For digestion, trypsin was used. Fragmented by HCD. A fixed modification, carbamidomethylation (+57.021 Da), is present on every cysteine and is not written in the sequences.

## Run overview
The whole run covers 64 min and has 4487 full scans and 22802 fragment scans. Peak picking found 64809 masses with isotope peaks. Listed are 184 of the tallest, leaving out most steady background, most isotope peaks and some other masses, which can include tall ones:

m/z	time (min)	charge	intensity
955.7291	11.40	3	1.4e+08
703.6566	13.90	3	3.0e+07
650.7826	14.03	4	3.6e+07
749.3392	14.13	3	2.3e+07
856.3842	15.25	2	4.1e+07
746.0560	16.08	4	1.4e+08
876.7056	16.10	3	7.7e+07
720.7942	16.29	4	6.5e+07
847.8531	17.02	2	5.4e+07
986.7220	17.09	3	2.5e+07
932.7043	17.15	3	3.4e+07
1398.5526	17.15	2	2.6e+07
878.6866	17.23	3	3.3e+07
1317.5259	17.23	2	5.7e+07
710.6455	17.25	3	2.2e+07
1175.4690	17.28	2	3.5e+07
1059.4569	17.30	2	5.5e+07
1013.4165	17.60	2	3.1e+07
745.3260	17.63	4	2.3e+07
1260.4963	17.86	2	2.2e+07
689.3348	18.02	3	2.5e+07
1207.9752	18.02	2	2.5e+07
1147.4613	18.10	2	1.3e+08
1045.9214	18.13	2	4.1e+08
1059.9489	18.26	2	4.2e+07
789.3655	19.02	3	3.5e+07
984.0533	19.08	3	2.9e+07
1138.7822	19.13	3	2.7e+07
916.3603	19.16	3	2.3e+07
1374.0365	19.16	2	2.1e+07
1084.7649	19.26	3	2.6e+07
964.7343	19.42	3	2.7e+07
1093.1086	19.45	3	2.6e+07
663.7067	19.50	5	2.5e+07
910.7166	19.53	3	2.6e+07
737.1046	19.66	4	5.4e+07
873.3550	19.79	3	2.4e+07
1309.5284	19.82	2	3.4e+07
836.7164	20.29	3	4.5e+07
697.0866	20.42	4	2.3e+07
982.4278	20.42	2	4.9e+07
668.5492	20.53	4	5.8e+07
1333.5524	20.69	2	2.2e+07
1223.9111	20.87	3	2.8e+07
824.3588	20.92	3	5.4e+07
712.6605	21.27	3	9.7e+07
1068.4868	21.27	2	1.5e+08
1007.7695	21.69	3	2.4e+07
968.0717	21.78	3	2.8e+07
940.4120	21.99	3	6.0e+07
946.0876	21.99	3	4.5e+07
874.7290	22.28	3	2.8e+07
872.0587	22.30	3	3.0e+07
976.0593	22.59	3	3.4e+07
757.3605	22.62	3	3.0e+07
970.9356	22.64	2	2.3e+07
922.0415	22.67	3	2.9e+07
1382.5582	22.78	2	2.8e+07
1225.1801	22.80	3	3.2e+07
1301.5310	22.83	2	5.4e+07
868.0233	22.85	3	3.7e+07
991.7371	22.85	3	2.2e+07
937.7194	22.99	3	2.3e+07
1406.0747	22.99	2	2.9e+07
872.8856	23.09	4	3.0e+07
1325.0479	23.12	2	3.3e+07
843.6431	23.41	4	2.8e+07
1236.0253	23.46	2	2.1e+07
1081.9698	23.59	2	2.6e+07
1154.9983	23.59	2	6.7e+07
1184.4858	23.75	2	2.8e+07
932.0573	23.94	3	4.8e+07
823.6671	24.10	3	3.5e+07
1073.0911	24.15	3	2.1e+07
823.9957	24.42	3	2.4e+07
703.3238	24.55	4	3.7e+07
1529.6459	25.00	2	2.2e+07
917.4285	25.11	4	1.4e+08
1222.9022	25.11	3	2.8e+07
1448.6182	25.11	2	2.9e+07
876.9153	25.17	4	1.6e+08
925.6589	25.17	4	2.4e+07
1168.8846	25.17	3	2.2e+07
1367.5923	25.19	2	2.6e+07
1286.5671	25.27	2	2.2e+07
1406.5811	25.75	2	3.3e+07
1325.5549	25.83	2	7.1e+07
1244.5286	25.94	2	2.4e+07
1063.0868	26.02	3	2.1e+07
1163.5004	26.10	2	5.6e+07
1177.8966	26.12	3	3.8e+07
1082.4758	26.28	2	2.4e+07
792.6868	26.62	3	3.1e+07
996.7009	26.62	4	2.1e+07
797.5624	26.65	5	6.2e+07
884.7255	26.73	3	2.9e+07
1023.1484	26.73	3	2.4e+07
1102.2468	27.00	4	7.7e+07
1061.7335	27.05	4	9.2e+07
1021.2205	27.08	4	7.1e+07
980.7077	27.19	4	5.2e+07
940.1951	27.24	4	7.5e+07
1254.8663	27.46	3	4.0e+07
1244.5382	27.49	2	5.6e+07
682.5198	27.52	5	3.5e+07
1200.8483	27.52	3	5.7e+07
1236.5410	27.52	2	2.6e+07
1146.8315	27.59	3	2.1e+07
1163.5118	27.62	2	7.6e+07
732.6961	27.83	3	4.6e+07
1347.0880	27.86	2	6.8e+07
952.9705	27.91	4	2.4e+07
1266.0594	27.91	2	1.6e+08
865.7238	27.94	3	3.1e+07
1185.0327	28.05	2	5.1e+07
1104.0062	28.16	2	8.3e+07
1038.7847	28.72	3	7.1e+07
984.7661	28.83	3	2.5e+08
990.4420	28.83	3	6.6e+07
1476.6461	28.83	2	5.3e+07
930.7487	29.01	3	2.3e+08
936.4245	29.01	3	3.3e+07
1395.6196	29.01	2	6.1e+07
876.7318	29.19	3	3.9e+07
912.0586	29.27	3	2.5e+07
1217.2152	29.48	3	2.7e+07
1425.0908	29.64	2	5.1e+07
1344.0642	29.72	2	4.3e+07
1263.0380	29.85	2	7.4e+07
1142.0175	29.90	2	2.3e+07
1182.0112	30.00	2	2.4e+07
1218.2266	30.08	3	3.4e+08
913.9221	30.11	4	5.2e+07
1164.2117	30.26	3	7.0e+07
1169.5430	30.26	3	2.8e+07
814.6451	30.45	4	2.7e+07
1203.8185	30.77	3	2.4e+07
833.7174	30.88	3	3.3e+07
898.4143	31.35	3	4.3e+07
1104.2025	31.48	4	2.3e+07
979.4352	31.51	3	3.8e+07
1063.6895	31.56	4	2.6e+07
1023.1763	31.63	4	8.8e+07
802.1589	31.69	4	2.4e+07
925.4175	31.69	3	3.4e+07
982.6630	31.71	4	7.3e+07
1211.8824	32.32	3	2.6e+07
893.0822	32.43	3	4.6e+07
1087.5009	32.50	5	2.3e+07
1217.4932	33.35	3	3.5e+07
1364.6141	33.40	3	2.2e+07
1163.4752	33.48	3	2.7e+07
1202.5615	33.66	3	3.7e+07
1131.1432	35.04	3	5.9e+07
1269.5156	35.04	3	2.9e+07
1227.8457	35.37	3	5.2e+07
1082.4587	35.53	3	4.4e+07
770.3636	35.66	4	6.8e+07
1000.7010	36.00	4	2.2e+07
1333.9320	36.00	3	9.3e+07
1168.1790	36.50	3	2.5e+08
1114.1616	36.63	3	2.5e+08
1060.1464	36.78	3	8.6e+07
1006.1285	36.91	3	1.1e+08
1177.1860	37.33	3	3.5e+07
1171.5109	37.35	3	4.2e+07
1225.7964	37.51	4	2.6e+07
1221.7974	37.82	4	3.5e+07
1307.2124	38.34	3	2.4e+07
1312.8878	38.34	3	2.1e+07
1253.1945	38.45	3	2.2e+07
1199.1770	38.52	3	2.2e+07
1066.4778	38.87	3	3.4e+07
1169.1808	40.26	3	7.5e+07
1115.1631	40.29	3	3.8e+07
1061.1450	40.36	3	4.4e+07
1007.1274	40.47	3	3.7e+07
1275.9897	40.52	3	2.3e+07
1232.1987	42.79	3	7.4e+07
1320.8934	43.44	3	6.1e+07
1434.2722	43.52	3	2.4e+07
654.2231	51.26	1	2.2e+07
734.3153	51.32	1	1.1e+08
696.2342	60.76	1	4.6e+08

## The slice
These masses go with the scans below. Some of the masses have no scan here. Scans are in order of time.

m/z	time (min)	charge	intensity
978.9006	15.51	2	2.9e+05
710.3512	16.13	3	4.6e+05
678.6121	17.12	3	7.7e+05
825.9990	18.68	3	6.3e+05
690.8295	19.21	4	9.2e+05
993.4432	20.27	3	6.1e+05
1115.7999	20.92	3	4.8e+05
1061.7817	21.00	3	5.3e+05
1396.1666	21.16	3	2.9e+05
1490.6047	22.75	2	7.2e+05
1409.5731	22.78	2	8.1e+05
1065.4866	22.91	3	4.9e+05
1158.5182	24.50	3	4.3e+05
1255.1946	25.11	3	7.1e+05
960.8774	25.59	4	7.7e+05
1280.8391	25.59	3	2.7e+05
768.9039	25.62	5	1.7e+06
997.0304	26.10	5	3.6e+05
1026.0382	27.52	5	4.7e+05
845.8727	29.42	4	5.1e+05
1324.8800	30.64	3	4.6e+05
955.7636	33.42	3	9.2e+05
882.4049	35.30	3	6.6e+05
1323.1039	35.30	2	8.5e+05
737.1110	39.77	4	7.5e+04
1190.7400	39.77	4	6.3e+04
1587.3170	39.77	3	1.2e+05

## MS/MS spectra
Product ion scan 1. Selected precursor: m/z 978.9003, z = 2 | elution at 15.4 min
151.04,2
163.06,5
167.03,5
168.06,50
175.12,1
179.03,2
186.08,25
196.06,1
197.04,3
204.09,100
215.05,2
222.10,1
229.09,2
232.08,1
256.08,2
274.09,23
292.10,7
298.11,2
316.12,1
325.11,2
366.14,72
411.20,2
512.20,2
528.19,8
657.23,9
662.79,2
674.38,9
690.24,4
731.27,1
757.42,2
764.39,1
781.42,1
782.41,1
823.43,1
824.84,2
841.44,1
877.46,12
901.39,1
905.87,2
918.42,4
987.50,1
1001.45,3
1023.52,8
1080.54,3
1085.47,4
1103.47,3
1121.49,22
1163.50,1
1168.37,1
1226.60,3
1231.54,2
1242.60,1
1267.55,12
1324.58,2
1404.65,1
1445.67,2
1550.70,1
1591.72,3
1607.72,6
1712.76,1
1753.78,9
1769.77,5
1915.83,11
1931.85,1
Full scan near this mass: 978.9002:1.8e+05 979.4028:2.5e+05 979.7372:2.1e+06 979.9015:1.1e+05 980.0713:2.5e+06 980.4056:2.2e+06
Peak identities:
168.06,ox HexNAc-2H2O
175.12,y1
186.08,ox HexNAc-H2O
204.09,ox HexNAc
229.09,b2
366.14,ox HexHexNAc
512.20,ox HexHexNAcFuc
528.19,ox Hex2HexNAc
662.79,Y2^2
824.84,Y4^2
905.87,Y5^2
918.42,Y0
1121.49,Y1
1267.55,Y1+Fuc
1324.58,Y2
Best candidate: NNTNNWR carrying about 1038 Da of N-glycan of unsettled composition, probability 90%

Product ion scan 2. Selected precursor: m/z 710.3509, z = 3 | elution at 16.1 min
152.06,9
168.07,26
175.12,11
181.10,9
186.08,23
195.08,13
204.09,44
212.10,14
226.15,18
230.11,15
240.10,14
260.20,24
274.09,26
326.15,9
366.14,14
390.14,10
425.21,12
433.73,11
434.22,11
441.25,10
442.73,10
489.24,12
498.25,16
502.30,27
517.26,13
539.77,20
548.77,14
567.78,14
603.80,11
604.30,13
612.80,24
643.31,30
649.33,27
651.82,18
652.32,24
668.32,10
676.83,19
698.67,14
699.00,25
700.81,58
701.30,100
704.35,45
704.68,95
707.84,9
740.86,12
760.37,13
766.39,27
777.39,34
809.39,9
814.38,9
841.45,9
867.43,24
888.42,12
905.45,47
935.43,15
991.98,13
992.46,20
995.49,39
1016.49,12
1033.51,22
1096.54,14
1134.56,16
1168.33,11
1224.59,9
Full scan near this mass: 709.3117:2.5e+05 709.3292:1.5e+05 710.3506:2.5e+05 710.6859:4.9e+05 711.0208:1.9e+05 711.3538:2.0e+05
Peak identities:
212.10,internal-GGP
226.15,b2
230.11,internal-TQ
260.20,y2
326.15,internal-PGGGG
390.14,internal-QM(ox)N
425.21,b11-H2O^2
434.22,b11^2
441.25,b5
489.24,b12-H2O^2
498.25,b12^2
502.30,y4
517.26,y8^2
539.77,b13-H2O^2
548.77,b13^2
567.78,y9^2
603.80,b14-H2O^2
604.30,b14-NH3^2
612.80,b14^2
649.33,y5
668.32,b15-NH3^2
676.83,b15^2
704.35,precursor-H2O^3
704.68,precursor-NH3^3
740.86,b16^2
760.37,y6-NH3
766.39,b10
777.39,y6
814.38,b17^2
841.45,y7-CH4SO
867.43,b11
888.42,y7-NH3
905.45,y7
935.43,b19^2
991.98,b20^2
992.46,y20-NH3^2
995.49,b12
1016.49,y8-NH3
1033.51,y8
1096.54,b13
1134.56,y9
1224.59,b14
Best candidate: KPTGGPGGGGTQTQQQM(ox)NQLK, probability 99%

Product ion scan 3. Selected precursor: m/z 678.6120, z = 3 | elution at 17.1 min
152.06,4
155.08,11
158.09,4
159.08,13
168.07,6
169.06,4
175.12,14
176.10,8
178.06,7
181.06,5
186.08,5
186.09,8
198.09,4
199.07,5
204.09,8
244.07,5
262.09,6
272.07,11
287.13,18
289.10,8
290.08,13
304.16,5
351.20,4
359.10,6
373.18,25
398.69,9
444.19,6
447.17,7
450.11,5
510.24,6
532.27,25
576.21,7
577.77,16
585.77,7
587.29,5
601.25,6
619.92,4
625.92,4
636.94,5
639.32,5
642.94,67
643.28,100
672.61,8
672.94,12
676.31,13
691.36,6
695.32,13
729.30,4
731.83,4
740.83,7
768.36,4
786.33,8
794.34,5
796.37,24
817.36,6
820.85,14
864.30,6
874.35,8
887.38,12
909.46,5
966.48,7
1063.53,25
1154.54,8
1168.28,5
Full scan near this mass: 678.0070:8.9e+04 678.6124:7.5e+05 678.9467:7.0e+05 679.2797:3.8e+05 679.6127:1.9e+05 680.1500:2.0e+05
Peak identities:
158.09,y1-NH3
159.08,b2
175.12,y1
287.13,b3
304.16,y2
444.19,y7^2
447.17,b4
450.11,internal-CEC
576.21,b5
585.77,y10^2
601.25,y4
625.92,y15^3
672.61,precursor-H2O^3
672.94,precursor-NH3^3
729.30,y5
786.33,y6
794.34,y13^2
864.30,b7
874.35,y14^2
887.38,y7
Best candidate: TGQCECQP(ox)GITGQHCER, probability 60%

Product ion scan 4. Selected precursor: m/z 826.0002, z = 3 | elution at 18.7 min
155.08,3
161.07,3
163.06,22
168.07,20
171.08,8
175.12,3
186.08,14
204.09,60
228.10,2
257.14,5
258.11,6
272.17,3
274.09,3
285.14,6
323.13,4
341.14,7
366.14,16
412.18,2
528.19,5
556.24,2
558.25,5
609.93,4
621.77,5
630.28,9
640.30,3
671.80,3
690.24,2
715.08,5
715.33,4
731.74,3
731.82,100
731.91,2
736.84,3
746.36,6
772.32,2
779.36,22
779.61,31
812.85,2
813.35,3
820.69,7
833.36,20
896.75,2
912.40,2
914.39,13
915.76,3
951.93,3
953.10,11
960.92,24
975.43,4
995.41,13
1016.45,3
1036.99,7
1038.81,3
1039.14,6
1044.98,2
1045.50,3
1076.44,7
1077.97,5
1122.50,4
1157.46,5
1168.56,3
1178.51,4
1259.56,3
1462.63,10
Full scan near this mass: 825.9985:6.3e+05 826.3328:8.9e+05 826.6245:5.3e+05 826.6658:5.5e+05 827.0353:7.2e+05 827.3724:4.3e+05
Peak identities:
168.07,ox HexNAc-2H2O
175.12,y1
186.08,ox HexNAc-H2O
204.09,ox HexNAc
257.14,a2
272.17,y2
285.14,b2
366.14,ox HexHexNAc
528.19,ox Hex2HexNAc
609.93,Y3^3
630.28,Y0^2
731.82,Y1^2
746.36,y7
833.36,Y2^2
914.39,Y3^2
975.43,y9
995.41,Y4^2
1076.44,Y5^2
1122.50,y10
1259.56,Y0
1462.63,Y1
Best candidate: HFN(HexNAc2Hex5)DSGACVPR, probability 90%

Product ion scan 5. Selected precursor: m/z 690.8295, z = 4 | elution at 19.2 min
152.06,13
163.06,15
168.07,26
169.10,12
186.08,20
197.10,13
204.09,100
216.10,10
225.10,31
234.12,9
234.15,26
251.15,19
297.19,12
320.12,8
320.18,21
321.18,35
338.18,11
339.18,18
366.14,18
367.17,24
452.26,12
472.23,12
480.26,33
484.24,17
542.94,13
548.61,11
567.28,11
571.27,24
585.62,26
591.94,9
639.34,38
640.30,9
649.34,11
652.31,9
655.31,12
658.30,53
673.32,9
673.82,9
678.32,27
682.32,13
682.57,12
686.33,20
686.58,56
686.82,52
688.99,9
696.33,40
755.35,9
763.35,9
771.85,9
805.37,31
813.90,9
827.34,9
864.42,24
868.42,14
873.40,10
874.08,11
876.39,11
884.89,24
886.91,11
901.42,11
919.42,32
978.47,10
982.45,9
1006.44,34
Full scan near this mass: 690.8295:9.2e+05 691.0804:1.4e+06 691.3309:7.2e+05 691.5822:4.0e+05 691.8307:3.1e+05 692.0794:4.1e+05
Peak identities:
169.10,internal-PA
197.10,internal-SH-CO
216.10,internal-SQ
225.10,internal-SH
234.15,y2
251.15,internal-HL
297.19,internal-PAK
321.18,y3
338.18,internal-SHL
339.18,a4
367.17,b4
452.26,a5
480.26,b5
484.24,y4
542.94,b16^3
567.28,b6
571.27,y5
585.62,b17^3
640.30,y6-H2O
649.34,b13^2
655.31,y24^4
658.30,y6
678.32,b7-H2O
686.33,precursor-H2O^4
686.58,precursor-NH3^4
686.82,precursor-NH3^4 iso1
688.99,y19^3
696.33,b7
805.37,y7
813.90,b16^2
864.42,b9
876.39,y16-NH3^2
884.89,y16^2
919.42,y8
978.47,b19^2
1006.44,y9
Best candidate: AASHLSEPAKPAHSQNQSNFSSYSSK, probability 99%

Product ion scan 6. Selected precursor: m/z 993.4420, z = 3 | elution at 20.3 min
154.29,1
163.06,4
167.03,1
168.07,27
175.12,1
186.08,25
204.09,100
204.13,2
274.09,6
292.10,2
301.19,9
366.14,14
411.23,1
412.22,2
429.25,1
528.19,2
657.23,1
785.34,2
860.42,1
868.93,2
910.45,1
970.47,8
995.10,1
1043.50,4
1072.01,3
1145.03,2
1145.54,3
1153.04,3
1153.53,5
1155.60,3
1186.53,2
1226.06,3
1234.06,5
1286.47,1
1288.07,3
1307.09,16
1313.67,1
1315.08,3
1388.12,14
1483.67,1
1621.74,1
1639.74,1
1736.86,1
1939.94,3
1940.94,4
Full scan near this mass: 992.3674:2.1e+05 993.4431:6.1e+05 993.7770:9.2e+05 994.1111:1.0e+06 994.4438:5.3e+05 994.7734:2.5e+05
Peak identities:
168.07,ox HexNAc-2H2O
186.08,ox HexNAc-H2O
204.09,ox HexNAc
204.13,y2
301.19,y3
366.14,ox HexHexNAc
411.23,y4-H2O
412.22,y4-NH3
429.25,y4
528.19,ox Hex2HexNAc
868.93,Y0^2
970.47,Y1^2
1043.50,Y1+Fuc^2
1072.01,Y2^2
1145.03,Y2+Fuc^2
1145.54,Y2+Fuc^2 iso1
1153.04,Y3^2
1153.53,Y3^2 iso1
1155.60,y11
1234.06,Y4^2
1313.67,y13
1315.08,Y5^2
1736.86,Y0
1939.94,Y1
1940.94,Y1 iso1
Best candidate: TANHSAPSLENSVQPGK carrying about 1241 Da of N-glycan of unsettled composition, probability 90%

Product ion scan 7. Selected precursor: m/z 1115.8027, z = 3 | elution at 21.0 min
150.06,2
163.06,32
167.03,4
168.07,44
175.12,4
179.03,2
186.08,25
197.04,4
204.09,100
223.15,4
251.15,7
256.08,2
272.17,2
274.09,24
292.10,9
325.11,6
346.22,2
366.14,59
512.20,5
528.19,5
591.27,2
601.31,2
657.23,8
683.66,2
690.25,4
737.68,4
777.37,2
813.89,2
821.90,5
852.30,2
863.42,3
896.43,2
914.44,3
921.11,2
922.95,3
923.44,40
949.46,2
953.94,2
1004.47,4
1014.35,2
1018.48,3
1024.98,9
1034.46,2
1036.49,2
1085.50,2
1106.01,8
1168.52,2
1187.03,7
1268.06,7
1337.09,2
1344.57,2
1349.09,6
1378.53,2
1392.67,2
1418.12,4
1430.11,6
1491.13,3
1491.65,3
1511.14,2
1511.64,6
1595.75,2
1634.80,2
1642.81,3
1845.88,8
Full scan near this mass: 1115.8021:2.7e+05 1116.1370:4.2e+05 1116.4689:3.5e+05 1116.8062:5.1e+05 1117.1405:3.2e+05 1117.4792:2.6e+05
Peak identities:
168.07,ox HexNAc-2H2O
175.12,y1
186.08,ox HexNAc-H2O
204.09,ox HexNAc
223.15,a2
251.15,b2
346.22,b3-H2O
366.14,ox HexHexNAc
528.19,ox Hex2HexNAc
591.27,y5
683.66,Y2^3
737.68,Y3^3
777.37,y7
821.90,Y0^2
923.44,Y1^2
949.46,y9
1018.48,y10-H2O
1024.98,Y2^2
1036.49,y10
1106.01,Y3^2
1187.03,Y4^2
1268.06,Y5^2
1392.67,y13
1642.81,Y0
1845.88,Y1
Best candidate: HLLENSTASVSEAER carrying about 1703 Da of N-glycan of unsettled composition, probability 90%

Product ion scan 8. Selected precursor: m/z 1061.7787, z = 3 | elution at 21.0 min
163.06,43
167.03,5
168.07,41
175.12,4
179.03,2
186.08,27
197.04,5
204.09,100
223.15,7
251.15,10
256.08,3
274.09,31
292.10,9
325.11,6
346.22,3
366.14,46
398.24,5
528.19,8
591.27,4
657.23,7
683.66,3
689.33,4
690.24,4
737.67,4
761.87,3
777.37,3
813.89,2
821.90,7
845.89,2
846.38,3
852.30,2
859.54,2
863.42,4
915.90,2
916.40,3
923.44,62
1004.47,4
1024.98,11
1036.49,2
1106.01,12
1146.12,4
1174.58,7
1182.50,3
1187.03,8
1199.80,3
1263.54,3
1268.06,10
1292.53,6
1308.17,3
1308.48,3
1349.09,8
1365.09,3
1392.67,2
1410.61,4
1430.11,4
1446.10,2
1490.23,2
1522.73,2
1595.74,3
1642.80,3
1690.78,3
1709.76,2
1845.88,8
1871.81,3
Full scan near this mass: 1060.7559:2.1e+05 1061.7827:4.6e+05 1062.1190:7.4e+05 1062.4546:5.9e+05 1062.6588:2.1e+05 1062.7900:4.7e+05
Peak identities:
168.07,ox HexNAc-2H2O
175.12,y1
186.08,ox HexNAc-H2O
204.09,ox HexNAc
223.15,a2
251.15,b2
346.22,b3-H2O
366.14,ox HexHexNAc
528.19,ox Hex2HexNAc
591.27,y5
683.66,Y2^3
737.67,Y3^3
777.37,y7
821.90,Y0^2
923.44,Y1^2
1024.98,Y2^2
1036.49,y10
1106.01,Y3^2
1187.03,Y4^2
1268.06,Y5^2
1392.67,y13
1642.80,Y0
1845.88,Y1
Best candidate: HLLENSTASVSEAER plus an N-glycan near 1541 Da; its composition is open, probability 90%

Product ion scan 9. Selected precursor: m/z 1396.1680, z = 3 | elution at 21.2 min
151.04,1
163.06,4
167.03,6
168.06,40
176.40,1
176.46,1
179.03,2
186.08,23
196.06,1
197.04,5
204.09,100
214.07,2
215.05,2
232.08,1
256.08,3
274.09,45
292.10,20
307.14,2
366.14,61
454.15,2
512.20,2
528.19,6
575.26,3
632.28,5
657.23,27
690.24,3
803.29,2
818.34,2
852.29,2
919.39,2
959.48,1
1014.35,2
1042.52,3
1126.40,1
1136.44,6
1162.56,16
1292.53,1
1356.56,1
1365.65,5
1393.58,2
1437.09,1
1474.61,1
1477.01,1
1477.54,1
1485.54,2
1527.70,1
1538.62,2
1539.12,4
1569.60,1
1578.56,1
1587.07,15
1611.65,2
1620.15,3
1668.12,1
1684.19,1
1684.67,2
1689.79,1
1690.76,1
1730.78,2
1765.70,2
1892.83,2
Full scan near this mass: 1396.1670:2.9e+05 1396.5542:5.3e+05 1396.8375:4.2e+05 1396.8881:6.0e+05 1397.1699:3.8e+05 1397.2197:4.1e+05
Peak identities:
168.06,ox HexNAc-2H2O
186.08,ox HexNAc-H2O
204.09,ox HexNAc
307.14,y2
366.14,ox HexHexNAc
528.19,ox Hex2HexNAc
575.26,y5
632.28,y6
818.34,y8
919.39,y9
1126.40,b10
1136.44,y11
1485.54,Y0^2
1569.60,y15
1587.07,Y1^2
Best candidate: NANGSYTCEECDSSCVGCTGEGPGNCK, glycosylated (about 1216 Da of glycan, composition uncertain), probability 90%

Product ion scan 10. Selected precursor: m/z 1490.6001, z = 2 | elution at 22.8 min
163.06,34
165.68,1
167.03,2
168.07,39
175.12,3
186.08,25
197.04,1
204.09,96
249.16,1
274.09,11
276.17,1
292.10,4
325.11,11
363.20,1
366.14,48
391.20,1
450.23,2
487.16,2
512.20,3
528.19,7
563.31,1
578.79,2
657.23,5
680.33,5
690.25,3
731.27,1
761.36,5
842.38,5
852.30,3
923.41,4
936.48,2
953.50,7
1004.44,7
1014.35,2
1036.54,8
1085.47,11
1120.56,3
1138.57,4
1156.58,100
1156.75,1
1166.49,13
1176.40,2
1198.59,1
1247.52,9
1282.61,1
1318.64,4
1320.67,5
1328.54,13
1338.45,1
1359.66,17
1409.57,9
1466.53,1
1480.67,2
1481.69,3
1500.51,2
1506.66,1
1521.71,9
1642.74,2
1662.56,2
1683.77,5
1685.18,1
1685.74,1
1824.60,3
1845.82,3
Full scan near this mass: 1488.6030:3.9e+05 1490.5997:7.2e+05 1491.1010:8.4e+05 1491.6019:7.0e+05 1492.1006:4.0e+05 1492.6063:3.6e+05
Peak identities:
168.07,ox HexNAc-2H2O
175.12,y1
186.08,ox HexNAc-H2O
204.09,ox HexNAc
249.16,a2
276.17,y2
363.20,y3
366.14,ox HexHexNAc
391.20,b3
450.23,y4
528.19,ox Hex2HexNAc
563.31,y5
578.79,Y1^2
680.33,Y2^2
761.36,Y3^2
842.38,Y4^2
923.41,Y5^2
953.50,Y0
1156.58,Y1
1359.66,Y2
1521.71,Y3
1683.77,Y4
1845.82,Y5
Best candidate: YLNLSSTR carrying about 2027 Da of N-glycan of unsettled composition, probability 90%

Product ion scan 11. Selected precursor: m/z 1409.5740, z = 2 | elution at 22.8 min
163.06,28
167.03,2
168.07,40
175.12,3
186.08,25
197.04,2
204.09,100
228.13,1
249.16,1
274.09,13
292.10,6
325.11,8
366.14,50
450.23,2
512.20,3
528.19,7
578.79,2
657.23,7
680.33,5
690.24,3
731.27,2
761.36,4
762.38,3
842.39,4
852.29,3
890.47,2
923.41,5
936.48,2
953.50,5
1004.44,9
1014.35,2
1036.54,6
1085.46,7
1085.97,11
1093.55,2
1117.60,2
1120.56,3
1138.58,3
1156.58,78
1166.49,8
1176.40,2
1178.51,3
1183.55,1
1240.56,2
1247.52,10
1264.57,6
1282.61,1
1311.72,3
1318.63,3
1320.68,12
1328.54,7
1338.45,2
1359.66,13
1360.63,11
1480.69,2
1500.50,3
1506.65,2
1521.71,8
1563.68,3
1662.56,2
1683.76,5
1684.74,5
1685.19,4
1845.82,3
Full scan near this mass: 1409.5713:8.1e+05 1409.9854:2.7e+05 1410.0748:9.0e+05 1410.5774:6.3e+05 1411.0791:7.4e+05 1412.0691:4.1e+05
Peak identities:
168.07,ox HexNAc-2H2O
175.12,y1
186.08,ox HexNAc-H2O
204.09,ox HexNAc
228.13,internal-LN
249.16,a2
366.14,ox HexHexNAc
450.23,y4
528.19,ox Hex2HexNAc
578.79,Y1^2
680.33,Y2^2
761.36,Y3^2
762.38,b7-NH3
842.39,Y4^2
923.41,Y5^2
953.50,Y0
1156.58,Y1
1359.66,Y2
1521.71,Y3
1683.76,Y4
1845.82,Y5
Best candidate: YLNLSSTR, glycosylated (about 1865 Da of glycan, composition uncertain), probability 90%

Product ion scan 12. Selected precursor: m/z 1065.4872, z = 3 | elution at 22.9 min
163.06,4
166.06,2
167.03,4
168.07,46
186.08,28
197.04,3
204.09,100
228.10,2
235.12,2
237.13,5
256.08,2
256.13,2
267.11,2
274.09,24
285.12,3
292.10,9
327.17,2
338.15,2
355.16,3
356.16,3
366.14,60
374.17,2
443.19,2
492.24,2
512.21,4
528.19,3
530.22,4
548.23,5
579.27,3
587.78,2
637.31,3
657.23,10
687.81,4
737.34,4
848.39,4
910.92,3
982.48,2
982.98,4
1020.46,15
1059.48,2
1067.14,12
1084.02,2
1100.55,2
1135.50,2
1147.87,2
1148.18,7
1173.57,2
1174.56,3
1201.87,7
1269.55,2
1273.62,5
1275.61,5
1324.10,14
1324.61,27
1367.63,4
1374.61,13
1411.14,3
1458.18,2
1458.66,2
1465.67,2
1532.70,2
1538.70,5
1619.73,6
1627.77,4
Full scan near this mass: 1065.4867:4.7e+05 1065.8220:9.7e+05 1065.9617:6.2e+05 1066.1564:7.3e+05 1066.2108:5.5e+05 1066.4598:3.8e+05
Peak identities:
285.12,b4-H2O
356.16,b5-H2O
374.17,b5
443.19,b6-H2O
492.24,y5
530.22,b7-H2O
548.23,b7
579.27,y6
687.81,y15^2
737.34,y8
910.92,b21^2
1020.46,y11
1059.48,precursor-H2O^3
1324.10,y29^2
1324.61,y29^2 iso1
1367.63,y30^2
1374.61,y15
1411.14,y31^2
Best candidate: AGSSASSPPSASSSPHPSAAVPAADPADSASGSSNK, probability 90%

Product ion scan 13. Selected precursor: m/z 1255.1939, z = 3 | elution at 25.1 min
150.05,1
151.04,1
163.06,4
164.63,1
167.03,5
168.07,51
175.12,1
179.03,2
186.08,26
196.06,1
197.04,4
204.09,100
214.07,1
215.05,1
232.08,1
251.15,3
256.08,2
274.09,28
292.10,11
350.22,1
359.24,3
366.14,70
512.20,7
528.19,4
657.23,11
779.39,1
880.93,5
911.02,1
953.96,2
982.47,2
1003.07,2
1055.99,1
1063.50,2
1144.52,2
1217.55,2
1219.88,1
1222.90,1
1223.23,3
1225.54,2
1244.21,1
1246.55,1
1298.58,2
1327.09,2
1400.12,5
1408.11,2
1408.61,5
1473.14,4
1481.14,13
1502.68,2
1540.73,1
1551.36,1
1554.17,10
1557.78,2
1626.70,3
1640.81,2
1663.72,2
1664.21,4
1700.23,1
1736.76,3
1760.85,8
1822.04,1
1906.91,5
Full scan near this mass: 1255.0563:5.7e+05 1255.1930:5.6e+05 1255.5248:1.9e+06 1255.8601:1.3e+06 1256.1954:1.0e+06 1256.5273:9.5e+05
Peak identities:
168.07,ox HexNAc-2H2O
175.12,y1
186.08,ox HexNAc-H2O
204.09,ox HexNAc
251.15,b2
274.09,ox NeuAc-H2O
292.10,ox NeuAc
350.22,b3
359.24,y3
366.14,ox HexHexNAc
512.20,ox HexHexNAcFuc
528.19,ox Hex2HexNAc
657.23,ox HexHexNAcNeuAc
779.39,Y0^2
880.93,Y1^2
953.96,Y1+Fuc^2
982.47,Y2^2
1063.50,Y3^2
1144.52,Y4^2
1225.54,Y5^2
1557.78,Y0
1760.85,Y1
1906.91,Y1+Fuc
Best candidate: LHVGNYNGTAGDALR carrying about 2206 Da of N-glycan of unsettled composition, probability 90%

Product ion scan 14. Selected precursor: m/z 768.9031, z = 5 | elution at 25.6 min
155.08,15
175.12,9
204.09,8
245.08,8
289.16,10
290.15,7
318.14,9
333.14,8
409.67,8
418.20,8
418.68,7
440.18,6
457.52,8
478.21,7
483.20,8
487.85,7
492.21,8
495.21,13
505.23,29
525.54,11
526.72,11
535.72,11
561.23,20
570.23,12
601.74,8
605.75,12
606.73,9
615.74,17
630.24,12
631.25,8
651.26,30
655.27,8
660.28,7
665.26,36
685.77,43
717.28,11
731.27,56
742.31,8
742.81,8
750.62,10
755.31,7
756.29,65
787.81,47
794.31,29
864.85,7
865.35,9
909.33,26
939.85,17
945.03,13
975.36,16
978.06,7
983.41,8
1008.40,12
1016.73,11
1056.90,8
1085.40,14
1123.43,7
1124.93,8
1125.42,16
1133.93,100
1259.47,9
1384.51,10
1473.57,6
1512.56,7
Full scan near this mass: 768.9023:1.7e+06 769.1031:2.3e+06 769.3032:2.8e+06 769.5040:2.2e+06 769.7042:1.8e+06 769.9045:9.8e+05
Peak identities:
155.08,internal-PG
175.12,y1
245.08,internal-DE
289.16,y2
318.14,internal-PGY
333.14,y5^2
409.67,b8-H2O^2
418.20,y3
418.68,b8^2
483.20,b9-H2O^2
487.85,b13^3
492.21,b9^2
505.23,y4
525.54,b14^3
526.72,b10-H2O^2
535.72,b10^2
561.23,internal-PGYAGD
606.73,b11-H2O^2
615.74,b11^2
631.25,b17^3
651.26,b12^2
665.26,y5
731.27,b13^2
756.29,y20^3
787.81,b14^2
794.31,y6
864.85,b16^2
865.35,b16^2 iso1
909.33,y7
939.85,y16^2
945.03,b26^3
975.36,y17^2
978.06,b27^3
983.41,b9
1008.40,y8
1056.90,y18^2
1085.40,y19^2
1123.43,y9
1124.93,y20-H2O^2
1125.42,y20-NH3^2
1133.93,y20^2
1384.51,y11
1512.56,y12
Best candidate: CVHHGGSTFSCACLPGYAGDGHQCTDVDECSENR, probability 99%

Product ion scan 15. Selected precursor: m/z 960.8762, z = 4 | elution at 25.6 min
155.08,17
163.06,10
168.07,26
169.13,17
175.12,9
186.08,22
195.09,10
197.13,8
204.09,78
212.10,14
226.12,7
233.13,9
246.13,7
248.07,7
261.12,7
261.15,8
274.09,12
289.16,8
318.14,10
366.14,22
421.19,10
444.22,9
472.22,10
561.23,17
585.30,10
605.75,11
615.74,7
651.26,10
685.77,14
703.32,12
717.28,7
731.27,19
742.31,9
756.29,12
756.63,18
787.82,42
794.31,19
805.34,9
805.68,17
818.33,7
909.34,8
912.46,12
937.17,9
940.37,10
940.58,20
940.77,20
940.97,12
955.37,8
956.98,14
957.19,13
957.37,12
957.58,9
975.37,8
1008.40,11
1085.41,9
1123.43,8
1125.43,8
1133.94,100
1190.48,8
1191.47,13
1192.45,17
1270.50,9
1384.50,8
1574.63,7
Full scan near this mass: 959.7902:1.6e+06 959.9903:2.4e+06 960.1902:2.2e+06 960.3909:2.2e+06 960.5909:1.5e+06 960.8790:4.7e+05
The same neutral mass as scan 14, at another charge and at about the same time. Recurring here: that scan's y7, y8, y9, y11, y17^2, y19^2, y20^2 and y20^3.
Peak identities:
175.12,y1
289.16,y2
318.14,internal-PGY
561.23,internal-PGYAGD
615.74,b11^2
651.26,b12^2
717.28,b7-H2O
731.27,b13^2
756.29,y20^3
756.63,y20^3 iso1
787.82,b14^2
794.31,y6
818.33,b8-H2O
909.34,y7
975.37,y17^2
1008.40,y8
1085.41,y19^2
1123.43,y9
1125.43,y20-NH3^2
1133.94,y20^2
1190.48,y21^2
1270.50,y22^2
1384.50,y11
1574.63,b14
Best candidate: CVHHGGSTFSCACLPGYAGDGHQCTDVDECSENR, probability 90%

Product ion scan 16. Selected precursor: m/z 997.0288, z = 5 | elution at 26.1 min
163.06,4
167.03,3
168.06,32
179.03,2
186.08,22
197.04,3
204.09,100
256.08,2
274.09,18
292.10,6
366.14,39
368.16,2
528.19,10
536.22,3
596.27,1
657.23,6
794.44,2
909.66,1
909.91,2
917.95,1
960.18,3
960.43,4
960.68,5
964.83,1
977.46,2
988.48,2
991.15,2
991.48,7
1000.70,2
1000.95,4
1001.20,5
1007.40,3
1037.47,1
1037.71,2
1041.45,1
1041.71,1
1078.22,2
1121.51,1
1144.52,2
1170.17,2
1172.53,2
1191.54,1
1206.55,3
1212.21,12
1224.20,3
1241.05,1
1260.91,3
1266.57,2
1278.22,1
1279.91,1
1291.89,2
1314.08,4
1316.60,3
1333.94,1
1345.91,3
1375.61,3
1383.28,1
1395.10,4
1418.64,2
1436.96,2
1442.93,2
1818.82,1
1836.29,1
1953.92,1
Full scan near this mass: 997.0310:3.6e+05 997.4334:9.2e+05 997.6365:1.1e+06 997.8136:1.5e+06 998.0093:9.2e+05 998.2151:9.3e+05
Peak identities: no assignments
Best candidate: unassigned

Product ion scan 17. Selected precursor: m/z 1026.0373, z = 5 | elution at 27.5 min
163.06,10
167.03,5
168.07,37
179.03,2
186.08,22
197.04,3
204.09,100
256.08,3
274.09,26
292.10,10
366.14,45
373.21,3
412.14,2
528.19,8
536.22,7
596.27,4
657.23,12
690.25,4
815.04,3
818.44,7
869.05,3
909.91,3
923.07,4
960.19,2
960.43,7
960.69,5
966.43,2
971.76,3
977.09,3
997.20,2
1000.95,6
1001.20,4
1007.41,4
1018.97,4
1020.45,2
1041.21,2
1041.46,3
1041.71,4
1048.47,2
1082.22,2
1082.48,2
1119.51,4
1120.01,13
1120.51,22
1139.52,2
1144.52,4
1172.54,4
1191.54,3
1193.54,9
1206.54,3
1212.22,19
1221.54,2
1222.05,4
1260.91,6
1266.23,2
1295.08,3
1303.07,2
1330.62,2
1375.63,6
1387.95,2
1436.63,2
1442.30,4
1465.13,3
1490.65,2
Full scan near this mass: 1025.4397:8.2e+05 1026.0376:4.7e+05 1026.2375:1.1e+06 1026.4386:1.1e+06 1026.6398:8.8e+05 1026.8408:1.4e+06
Peak identities: no assignments
Best candidate: no peptide assigned

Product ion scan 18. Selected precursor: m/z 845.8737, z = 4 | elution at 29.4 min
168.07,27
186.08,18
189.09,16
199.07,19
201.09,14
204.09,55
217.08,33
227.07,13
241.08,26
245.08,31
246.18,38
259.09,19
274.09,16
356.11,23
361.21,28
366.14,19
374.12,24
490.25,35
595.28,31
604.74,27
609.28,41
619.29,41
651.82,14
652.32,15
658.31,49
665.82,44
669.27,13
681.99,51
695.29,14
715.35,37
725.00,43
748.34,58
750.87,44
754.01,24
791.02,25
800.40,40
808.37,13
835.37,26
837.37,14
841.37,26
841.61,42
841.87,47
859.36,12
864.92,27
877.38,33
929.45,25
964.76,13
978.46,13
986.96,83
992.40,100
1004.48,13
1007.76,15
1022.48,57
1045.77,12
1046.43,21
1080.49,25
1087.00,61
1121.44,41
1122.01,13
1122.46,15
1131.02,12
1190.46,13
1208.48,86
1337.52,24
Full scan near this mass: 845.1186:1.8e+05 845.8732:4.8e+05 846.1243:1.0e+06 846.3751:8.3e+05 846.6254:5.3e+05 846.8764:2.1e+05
Peak identities:
189.09,internal-ES-CO
199.07,internal-ES-H2O
201.09,internal-AE
217.08,internal-ES
227.07,internal-ED-H2O
241.08,internal-EE-H2O
245.08,internal-ED
246.18,y2
259.09,internal-EE
356.11,internal-EED-H2O
361.21,y3
374.12,internal-EED
490.25,y4
604.74,y10^2
609.28,b12^2
619.29,y5
658.31,b19^3
665.82,b13^2
669.27,y11^2
681.99,b20^3
695.29,b7
715.35,b14^2
725.00,b21^3
748.34,y6
750.87,b15^2
754.01,b22^3
800.40,b16^2
808.37,b8
835.37,b24^3
841.37,precursor-H2O^4
841.61,precursor-NH3^4
841.87,precursor-NH3^4 iso1
859.36,y7-H2O
864.92,b17^2
877.38,y7
929.45,b18^2
986.96,b19^2
992.40,y8
1022.48,b20^2
1045.77,b29^3
1080.49,b11
1087.00,b21^2
1121.44,y9
1122.01,b22-NH3^2
1190.46,y10-H2O
1208.48,y10
1337.52,y11
Best candidate: CGSGPVHISGQHLVAVEEDAESEDEEEEDVK, probability 99%

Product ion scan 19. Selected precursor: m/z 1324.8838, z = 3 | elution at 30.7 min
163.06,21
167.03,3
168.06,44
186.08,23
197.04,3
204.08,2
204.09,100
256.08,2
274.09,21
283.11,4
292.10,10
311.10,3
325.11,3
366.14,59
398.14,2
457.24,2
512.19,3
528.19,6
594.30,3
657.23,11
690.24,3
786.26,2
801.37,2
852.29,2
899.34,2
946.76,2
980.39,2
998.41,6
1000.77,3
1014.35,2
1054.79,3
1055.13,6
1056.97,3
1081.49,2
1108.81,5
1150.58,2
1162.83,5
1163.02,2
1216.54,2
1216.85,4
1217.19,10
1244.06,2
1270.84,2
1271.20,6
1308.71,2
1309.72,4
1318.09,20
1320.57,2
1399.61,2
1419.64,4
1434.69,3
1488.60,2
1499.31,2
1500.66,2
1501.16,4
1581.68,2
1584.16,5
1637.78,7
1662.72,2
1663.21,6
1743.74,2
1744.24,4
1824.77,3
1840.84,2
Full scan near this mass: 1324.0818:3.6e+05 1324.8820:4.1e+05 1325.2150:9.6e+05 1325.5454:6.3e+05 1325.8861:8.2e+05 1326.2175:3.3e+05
Peak identities:
168.06,ox HexNAc-2H2O
186.08,ox HexNAc-H2O
204.09,ox HexNAc
283.11,a2
311.10,b2
366.14,ox HexHexNAc
398.14,b3
457.24,y3
528.19,ox Hex2HexNAc
594.30,y4
786.26,b7
899.34,b8
946.76,Y2^3
980.39,b9-H2O
998.41,b9
1000.77,Y3^3
1054.79,Y4^3
1055.13,Y4^3 iso1
1108.81,Y5^3
1216.54,Y0^2
1318.09,Y1^2
1419.64,Y2^2
1434.69,y12
1500.66,Y3^2
1501.16,Y3^2 iso1
1581.68,Y4^2
1662.72,Y5^2
1663.21,Y5^2 iso1
Best candidate: M(ox)YSEGSDIVPQSNETALHYFK plus an N-glycan near 1541 Da; its composition is open, probability 90%

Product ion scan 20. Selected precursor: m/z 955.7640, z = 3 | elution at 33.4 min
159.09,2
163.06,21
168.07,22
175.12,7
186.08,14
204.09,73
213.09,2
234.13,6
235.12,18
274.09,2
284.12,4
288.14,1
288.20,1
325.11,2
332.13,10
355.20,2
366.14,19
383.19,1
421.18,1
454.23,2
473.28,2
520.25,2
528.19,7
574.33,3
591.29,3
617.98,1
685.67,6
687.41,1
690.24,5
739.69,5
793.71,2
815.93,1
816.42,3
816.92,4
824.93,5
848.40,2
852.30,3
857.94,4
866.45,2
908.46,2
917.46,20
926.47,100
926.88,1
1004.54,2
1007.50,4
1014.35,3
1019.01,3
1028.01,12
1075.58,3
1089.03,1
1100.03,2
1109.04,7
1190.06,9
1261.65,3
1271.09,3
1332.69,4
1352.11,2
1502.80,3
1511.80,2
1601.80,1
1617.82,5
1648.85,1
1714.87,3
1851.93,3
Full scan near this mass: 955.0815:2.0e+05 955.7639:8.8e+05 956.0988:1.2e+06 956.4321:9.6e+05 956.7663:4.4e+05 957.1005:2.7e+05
Peak identities:
159.09,W immonium
168.07,ox HexNAc-2H2O
175.12,y1
186.08,ox HexNAc-H2O
204.09,ox HexNAc
213.09,internal-PD
235.12,b2
284.12,internal-PDA
288.20,y2
332.13,b3-H2O
366.14,ox HexHexNAc
383.19,internal-PDAV
421.18,b4
454.23,internal-PDAVA
473.28,y4
520.25,b5
528.19,ox Hex2HexNAc
574.33,y5
591.29,b6
617.98,Y1^3
685.67,Y2^3
687.41,y6
739.69,Y3^3
793.71,Y4^3
824.93,Y0^2
848.40,b8
926.47,Y1^2
1028.01,Y2^2
1109.04,Y3^2
1190.06,Y4^2
1271.09,Y5^2
1511.80,y14
1648.85,Y0
1851.93,Y1
Best candidate: HPDAVAWAN(HexNAc2Hex5)LTNAIR, probability 90%

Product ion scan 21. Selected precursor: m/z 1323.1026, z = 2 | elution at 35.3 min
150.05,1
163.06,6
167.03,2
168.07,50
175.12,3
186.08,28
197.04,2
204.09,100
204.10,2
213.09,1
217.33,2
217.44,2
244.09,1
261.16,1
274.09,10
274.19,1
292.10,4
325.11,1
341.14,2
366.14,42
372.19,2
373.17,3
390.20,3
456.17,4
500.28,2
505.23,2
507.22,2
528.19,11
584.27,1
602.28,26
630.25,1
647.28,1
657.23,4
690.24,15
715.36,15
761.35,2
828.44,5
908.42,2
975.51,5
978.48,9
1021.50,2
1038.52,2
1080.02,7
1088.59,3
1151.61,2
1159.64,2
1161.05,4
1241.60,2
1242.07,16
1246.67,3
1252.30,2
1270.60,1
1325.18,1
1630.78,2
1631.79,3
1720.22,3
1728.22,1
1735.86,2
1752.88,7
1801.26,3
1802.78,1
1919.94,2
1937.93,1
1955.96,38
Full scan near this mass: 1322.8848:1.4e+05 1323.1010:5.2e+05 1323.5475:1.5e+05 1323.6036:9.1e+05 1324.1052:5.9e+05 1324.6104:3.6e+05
Peak identities:
168.07,ox HexNAc-2H2O
186.08,ox HexNAc-H2O
204.09,ox HexNAc
213.09,internal-PD
244.09,internal-DQ
261.16,internal-LF
341.14,internal-PDQ
366.14,ox HexHexNAc
372.19,y3-H2O
373.17,y3-NH3
390.20,y3
456.17,internal-PDQD
505.23,y4
507.22,b5
528.19,ox Hex2HexNAc
584.27,y5-H2O
602.28,y5
647.28,b7-H2O
715.36,y6
761.35,b8-NH3
828.44,y7
908.42,b9-NH3
975.51,y8
978.48,Y1^2
1021.50,b10-NH3
1038.52,b10
1080.02,Y2^2
1088.59,y9
1151.61,b11
1159.64,y10
1161.05,Y3^2
1242.07,Y4^2
1246.67,y11
1752.88,Y0
1955.96,Y1
Best candidate: YTGNASALFILPDQDK plus an N-glycan near 892 Da; its composition is open, probability 90%

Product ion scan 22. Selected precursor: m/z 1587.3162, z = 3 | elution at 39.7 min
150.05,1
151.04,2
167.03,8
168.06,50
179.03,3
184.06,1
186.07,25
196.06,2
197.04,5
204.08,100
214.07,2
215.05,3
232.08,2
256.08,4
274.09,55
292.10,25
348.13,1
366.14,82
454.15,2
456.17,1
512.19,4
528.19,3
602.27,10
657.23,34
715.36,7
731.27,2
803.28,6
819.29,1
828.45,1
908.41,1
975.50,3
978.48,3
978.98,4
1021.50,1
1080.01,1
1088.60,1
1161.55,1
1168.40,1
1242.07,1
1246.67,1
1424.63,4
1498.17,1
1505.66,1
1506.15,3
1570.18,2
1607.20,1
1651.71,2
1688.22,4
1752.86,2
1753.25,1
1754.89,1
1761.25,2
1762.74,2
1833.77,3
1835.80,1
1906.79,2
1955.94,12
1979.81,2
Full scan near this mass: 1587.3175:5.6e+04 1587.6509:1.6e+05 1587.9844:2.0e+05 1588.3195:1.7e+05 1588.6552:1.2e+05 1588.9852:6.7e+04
Peak identities:
168.06,ox HexNAc-2H2O
186.07,ox HexNAc-H2O
204.08,ox HexNAc
274.09,ox NeuAc-H2O
292.10,ox NeuAc
366.14,ox HexHexNAc
456.17,internal-PDQD
512.19,ox HexHexNAcFuc
528.19,ox Hex2HexNAc
602.27,y5
657.23,ox HexHexNAcNeuAc
715.36,y6
828.45,y7
908.41,b9-NH3
975.50,y8
978.48,Y1^2
978.98,Y1^2 iso1
1021.50,b10-NH3
1080.01,Y2^2
1088.60,y9
1242.07,Y4^2
1246.67,y11
1752.86,Y0
1955.94,Y1
Best candidate: YTGN(HexNAc5Hex6Fuc1NeuAc3)ASALFILPDQDK, probability 90%

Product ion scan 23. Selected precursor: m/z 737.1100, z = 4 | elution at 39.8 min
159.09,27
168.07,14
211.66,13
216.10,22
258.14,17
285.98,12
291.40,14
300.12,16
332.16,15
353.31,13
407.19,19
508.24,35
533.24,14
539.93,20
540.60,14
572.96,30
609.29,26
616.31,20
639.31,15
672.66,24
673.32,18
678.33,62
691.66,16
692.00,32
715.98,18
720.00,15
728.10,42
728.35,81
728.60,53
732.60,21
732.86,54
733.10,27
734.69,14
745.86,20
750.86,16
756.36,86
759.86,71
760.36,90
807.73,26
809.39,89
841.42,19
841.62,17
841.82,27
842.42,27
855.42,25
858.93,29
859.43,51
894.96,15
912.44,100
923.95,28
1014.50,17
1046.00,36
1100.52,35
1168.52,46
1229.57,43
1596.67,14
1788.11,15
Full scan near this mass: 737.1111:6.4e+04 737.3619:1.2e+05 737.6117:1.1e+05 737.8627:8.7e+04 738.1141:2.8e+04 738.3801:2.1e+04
Peak identities:
159.09,W immonium
258.14,y2-H2O
300.12,b3
407.19,y3
508.24,y4
539.93,b15^3
572.96,b16^3
609.29,y5
678.33,b13^2
732.60,precursor-H2O^4
732.86,precursor-NH3^4
733.10,precursor-NH3^4 iso1
750.86,b14-H2O^2
756.36,y6
759.86,b14^2
760.36,b14^2 iso1
809.39,b15^2
855.42,y7
858.93,b16^2
859.43,b16^2 iso1
912.44,y8
1046.00,b20^2
1100.52,y10
1229.57,y11
Best candidate: DPSKIKWGDAGAEYVVESTGVFTTMEK, probability 90%

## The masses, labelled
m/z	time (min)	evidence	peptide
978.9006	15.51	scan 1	NNTNNWR with an N-glycan of about 1038 Da, composition not settled
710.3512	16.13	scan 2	KPTGGPGGGGTQTQQQM(ox)NQLK
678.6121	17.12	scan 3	TGQCECQP(ox)GITGQHCER (uncertain)
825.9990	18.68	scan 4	HFN(HexNAc2Hex5)DSGACVPR
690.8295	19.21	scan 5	AASHLSEPAKPAHSQNQSNFSSYSSK
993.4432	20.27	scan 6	TANHSAPSLENSVQPGK with an N-glycan of about 1241 Da, composition not settled
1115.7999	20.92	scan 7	HLLENSTASVSEAER, glycosylated (about 1703 Da of glycan, composition uncertain)
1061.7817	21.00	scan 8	HLLENSTASVSEAER with an N-glycan of about 1541 Da, composition not settled
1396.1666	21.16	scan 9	NANGSYTCEECDSSCVGCTGEGPGNCK, glycosylated (about 1216 Da of glycan, composition uncertain)
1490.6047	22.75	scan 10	YLNLSSTR plus an N-glycan near 2027 Da; its composition is open
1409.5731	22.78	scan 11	YLNLSSTR carrying about 1865 Da of N-glycan of unsettled composition
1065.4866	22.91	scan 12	AGSSASSPPSASSSPHPSAAVPAADPADSASGSSNK
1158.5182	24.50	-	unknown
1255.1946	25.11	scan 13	LHVGNYNGTAGDALR, glycosylated (about 2206 Da of glycan, composition uncertain)
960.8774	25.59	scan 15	CVHHGGSTFSCACLPGYAGDGHQCTDVDECSENR
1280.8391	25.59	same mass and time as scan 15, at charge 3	CVHHGGSTFSCACLPGYAGDGHQCTDVDECSENR
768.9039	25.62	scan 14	CVHHGGSTFSCACLPGYAGDGHQCTDVDECSENR
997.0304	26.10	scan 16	unknown
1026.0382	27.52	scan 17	unknown
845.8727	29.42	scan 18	CGSGPVHISGQHLVAVEEDAESEDEEEEDVK
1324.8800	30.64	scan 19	M(ox)YSEGSDIVPQSNETALHYFK carrying about 1541 Da of N-glycan of unsettled composition
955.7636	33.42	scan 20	HPDAVAWAN(HexNAc2Hex5)LTNAIR
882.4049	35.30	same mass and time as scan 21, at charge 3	YTGNASALFILPDQDK, glycosylated (about 892 Da of glycan, composition uncertain)
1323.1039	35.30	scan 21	YTGNASALFILPDQDK with an N-glycan of about 892 Da, composition not settled
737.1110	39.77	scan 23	DPSKIKWGDAGAEYVVESTGVFTTMEK
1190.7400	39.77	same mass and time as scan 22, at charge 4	YTGN(HexNAc5Hex6Fuc1NeuAc3)ASALFILPDQDK
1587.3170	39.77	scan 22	YTGN(HexNAc5Hex6Fuc1NeuAc3)ASALFILPDQDK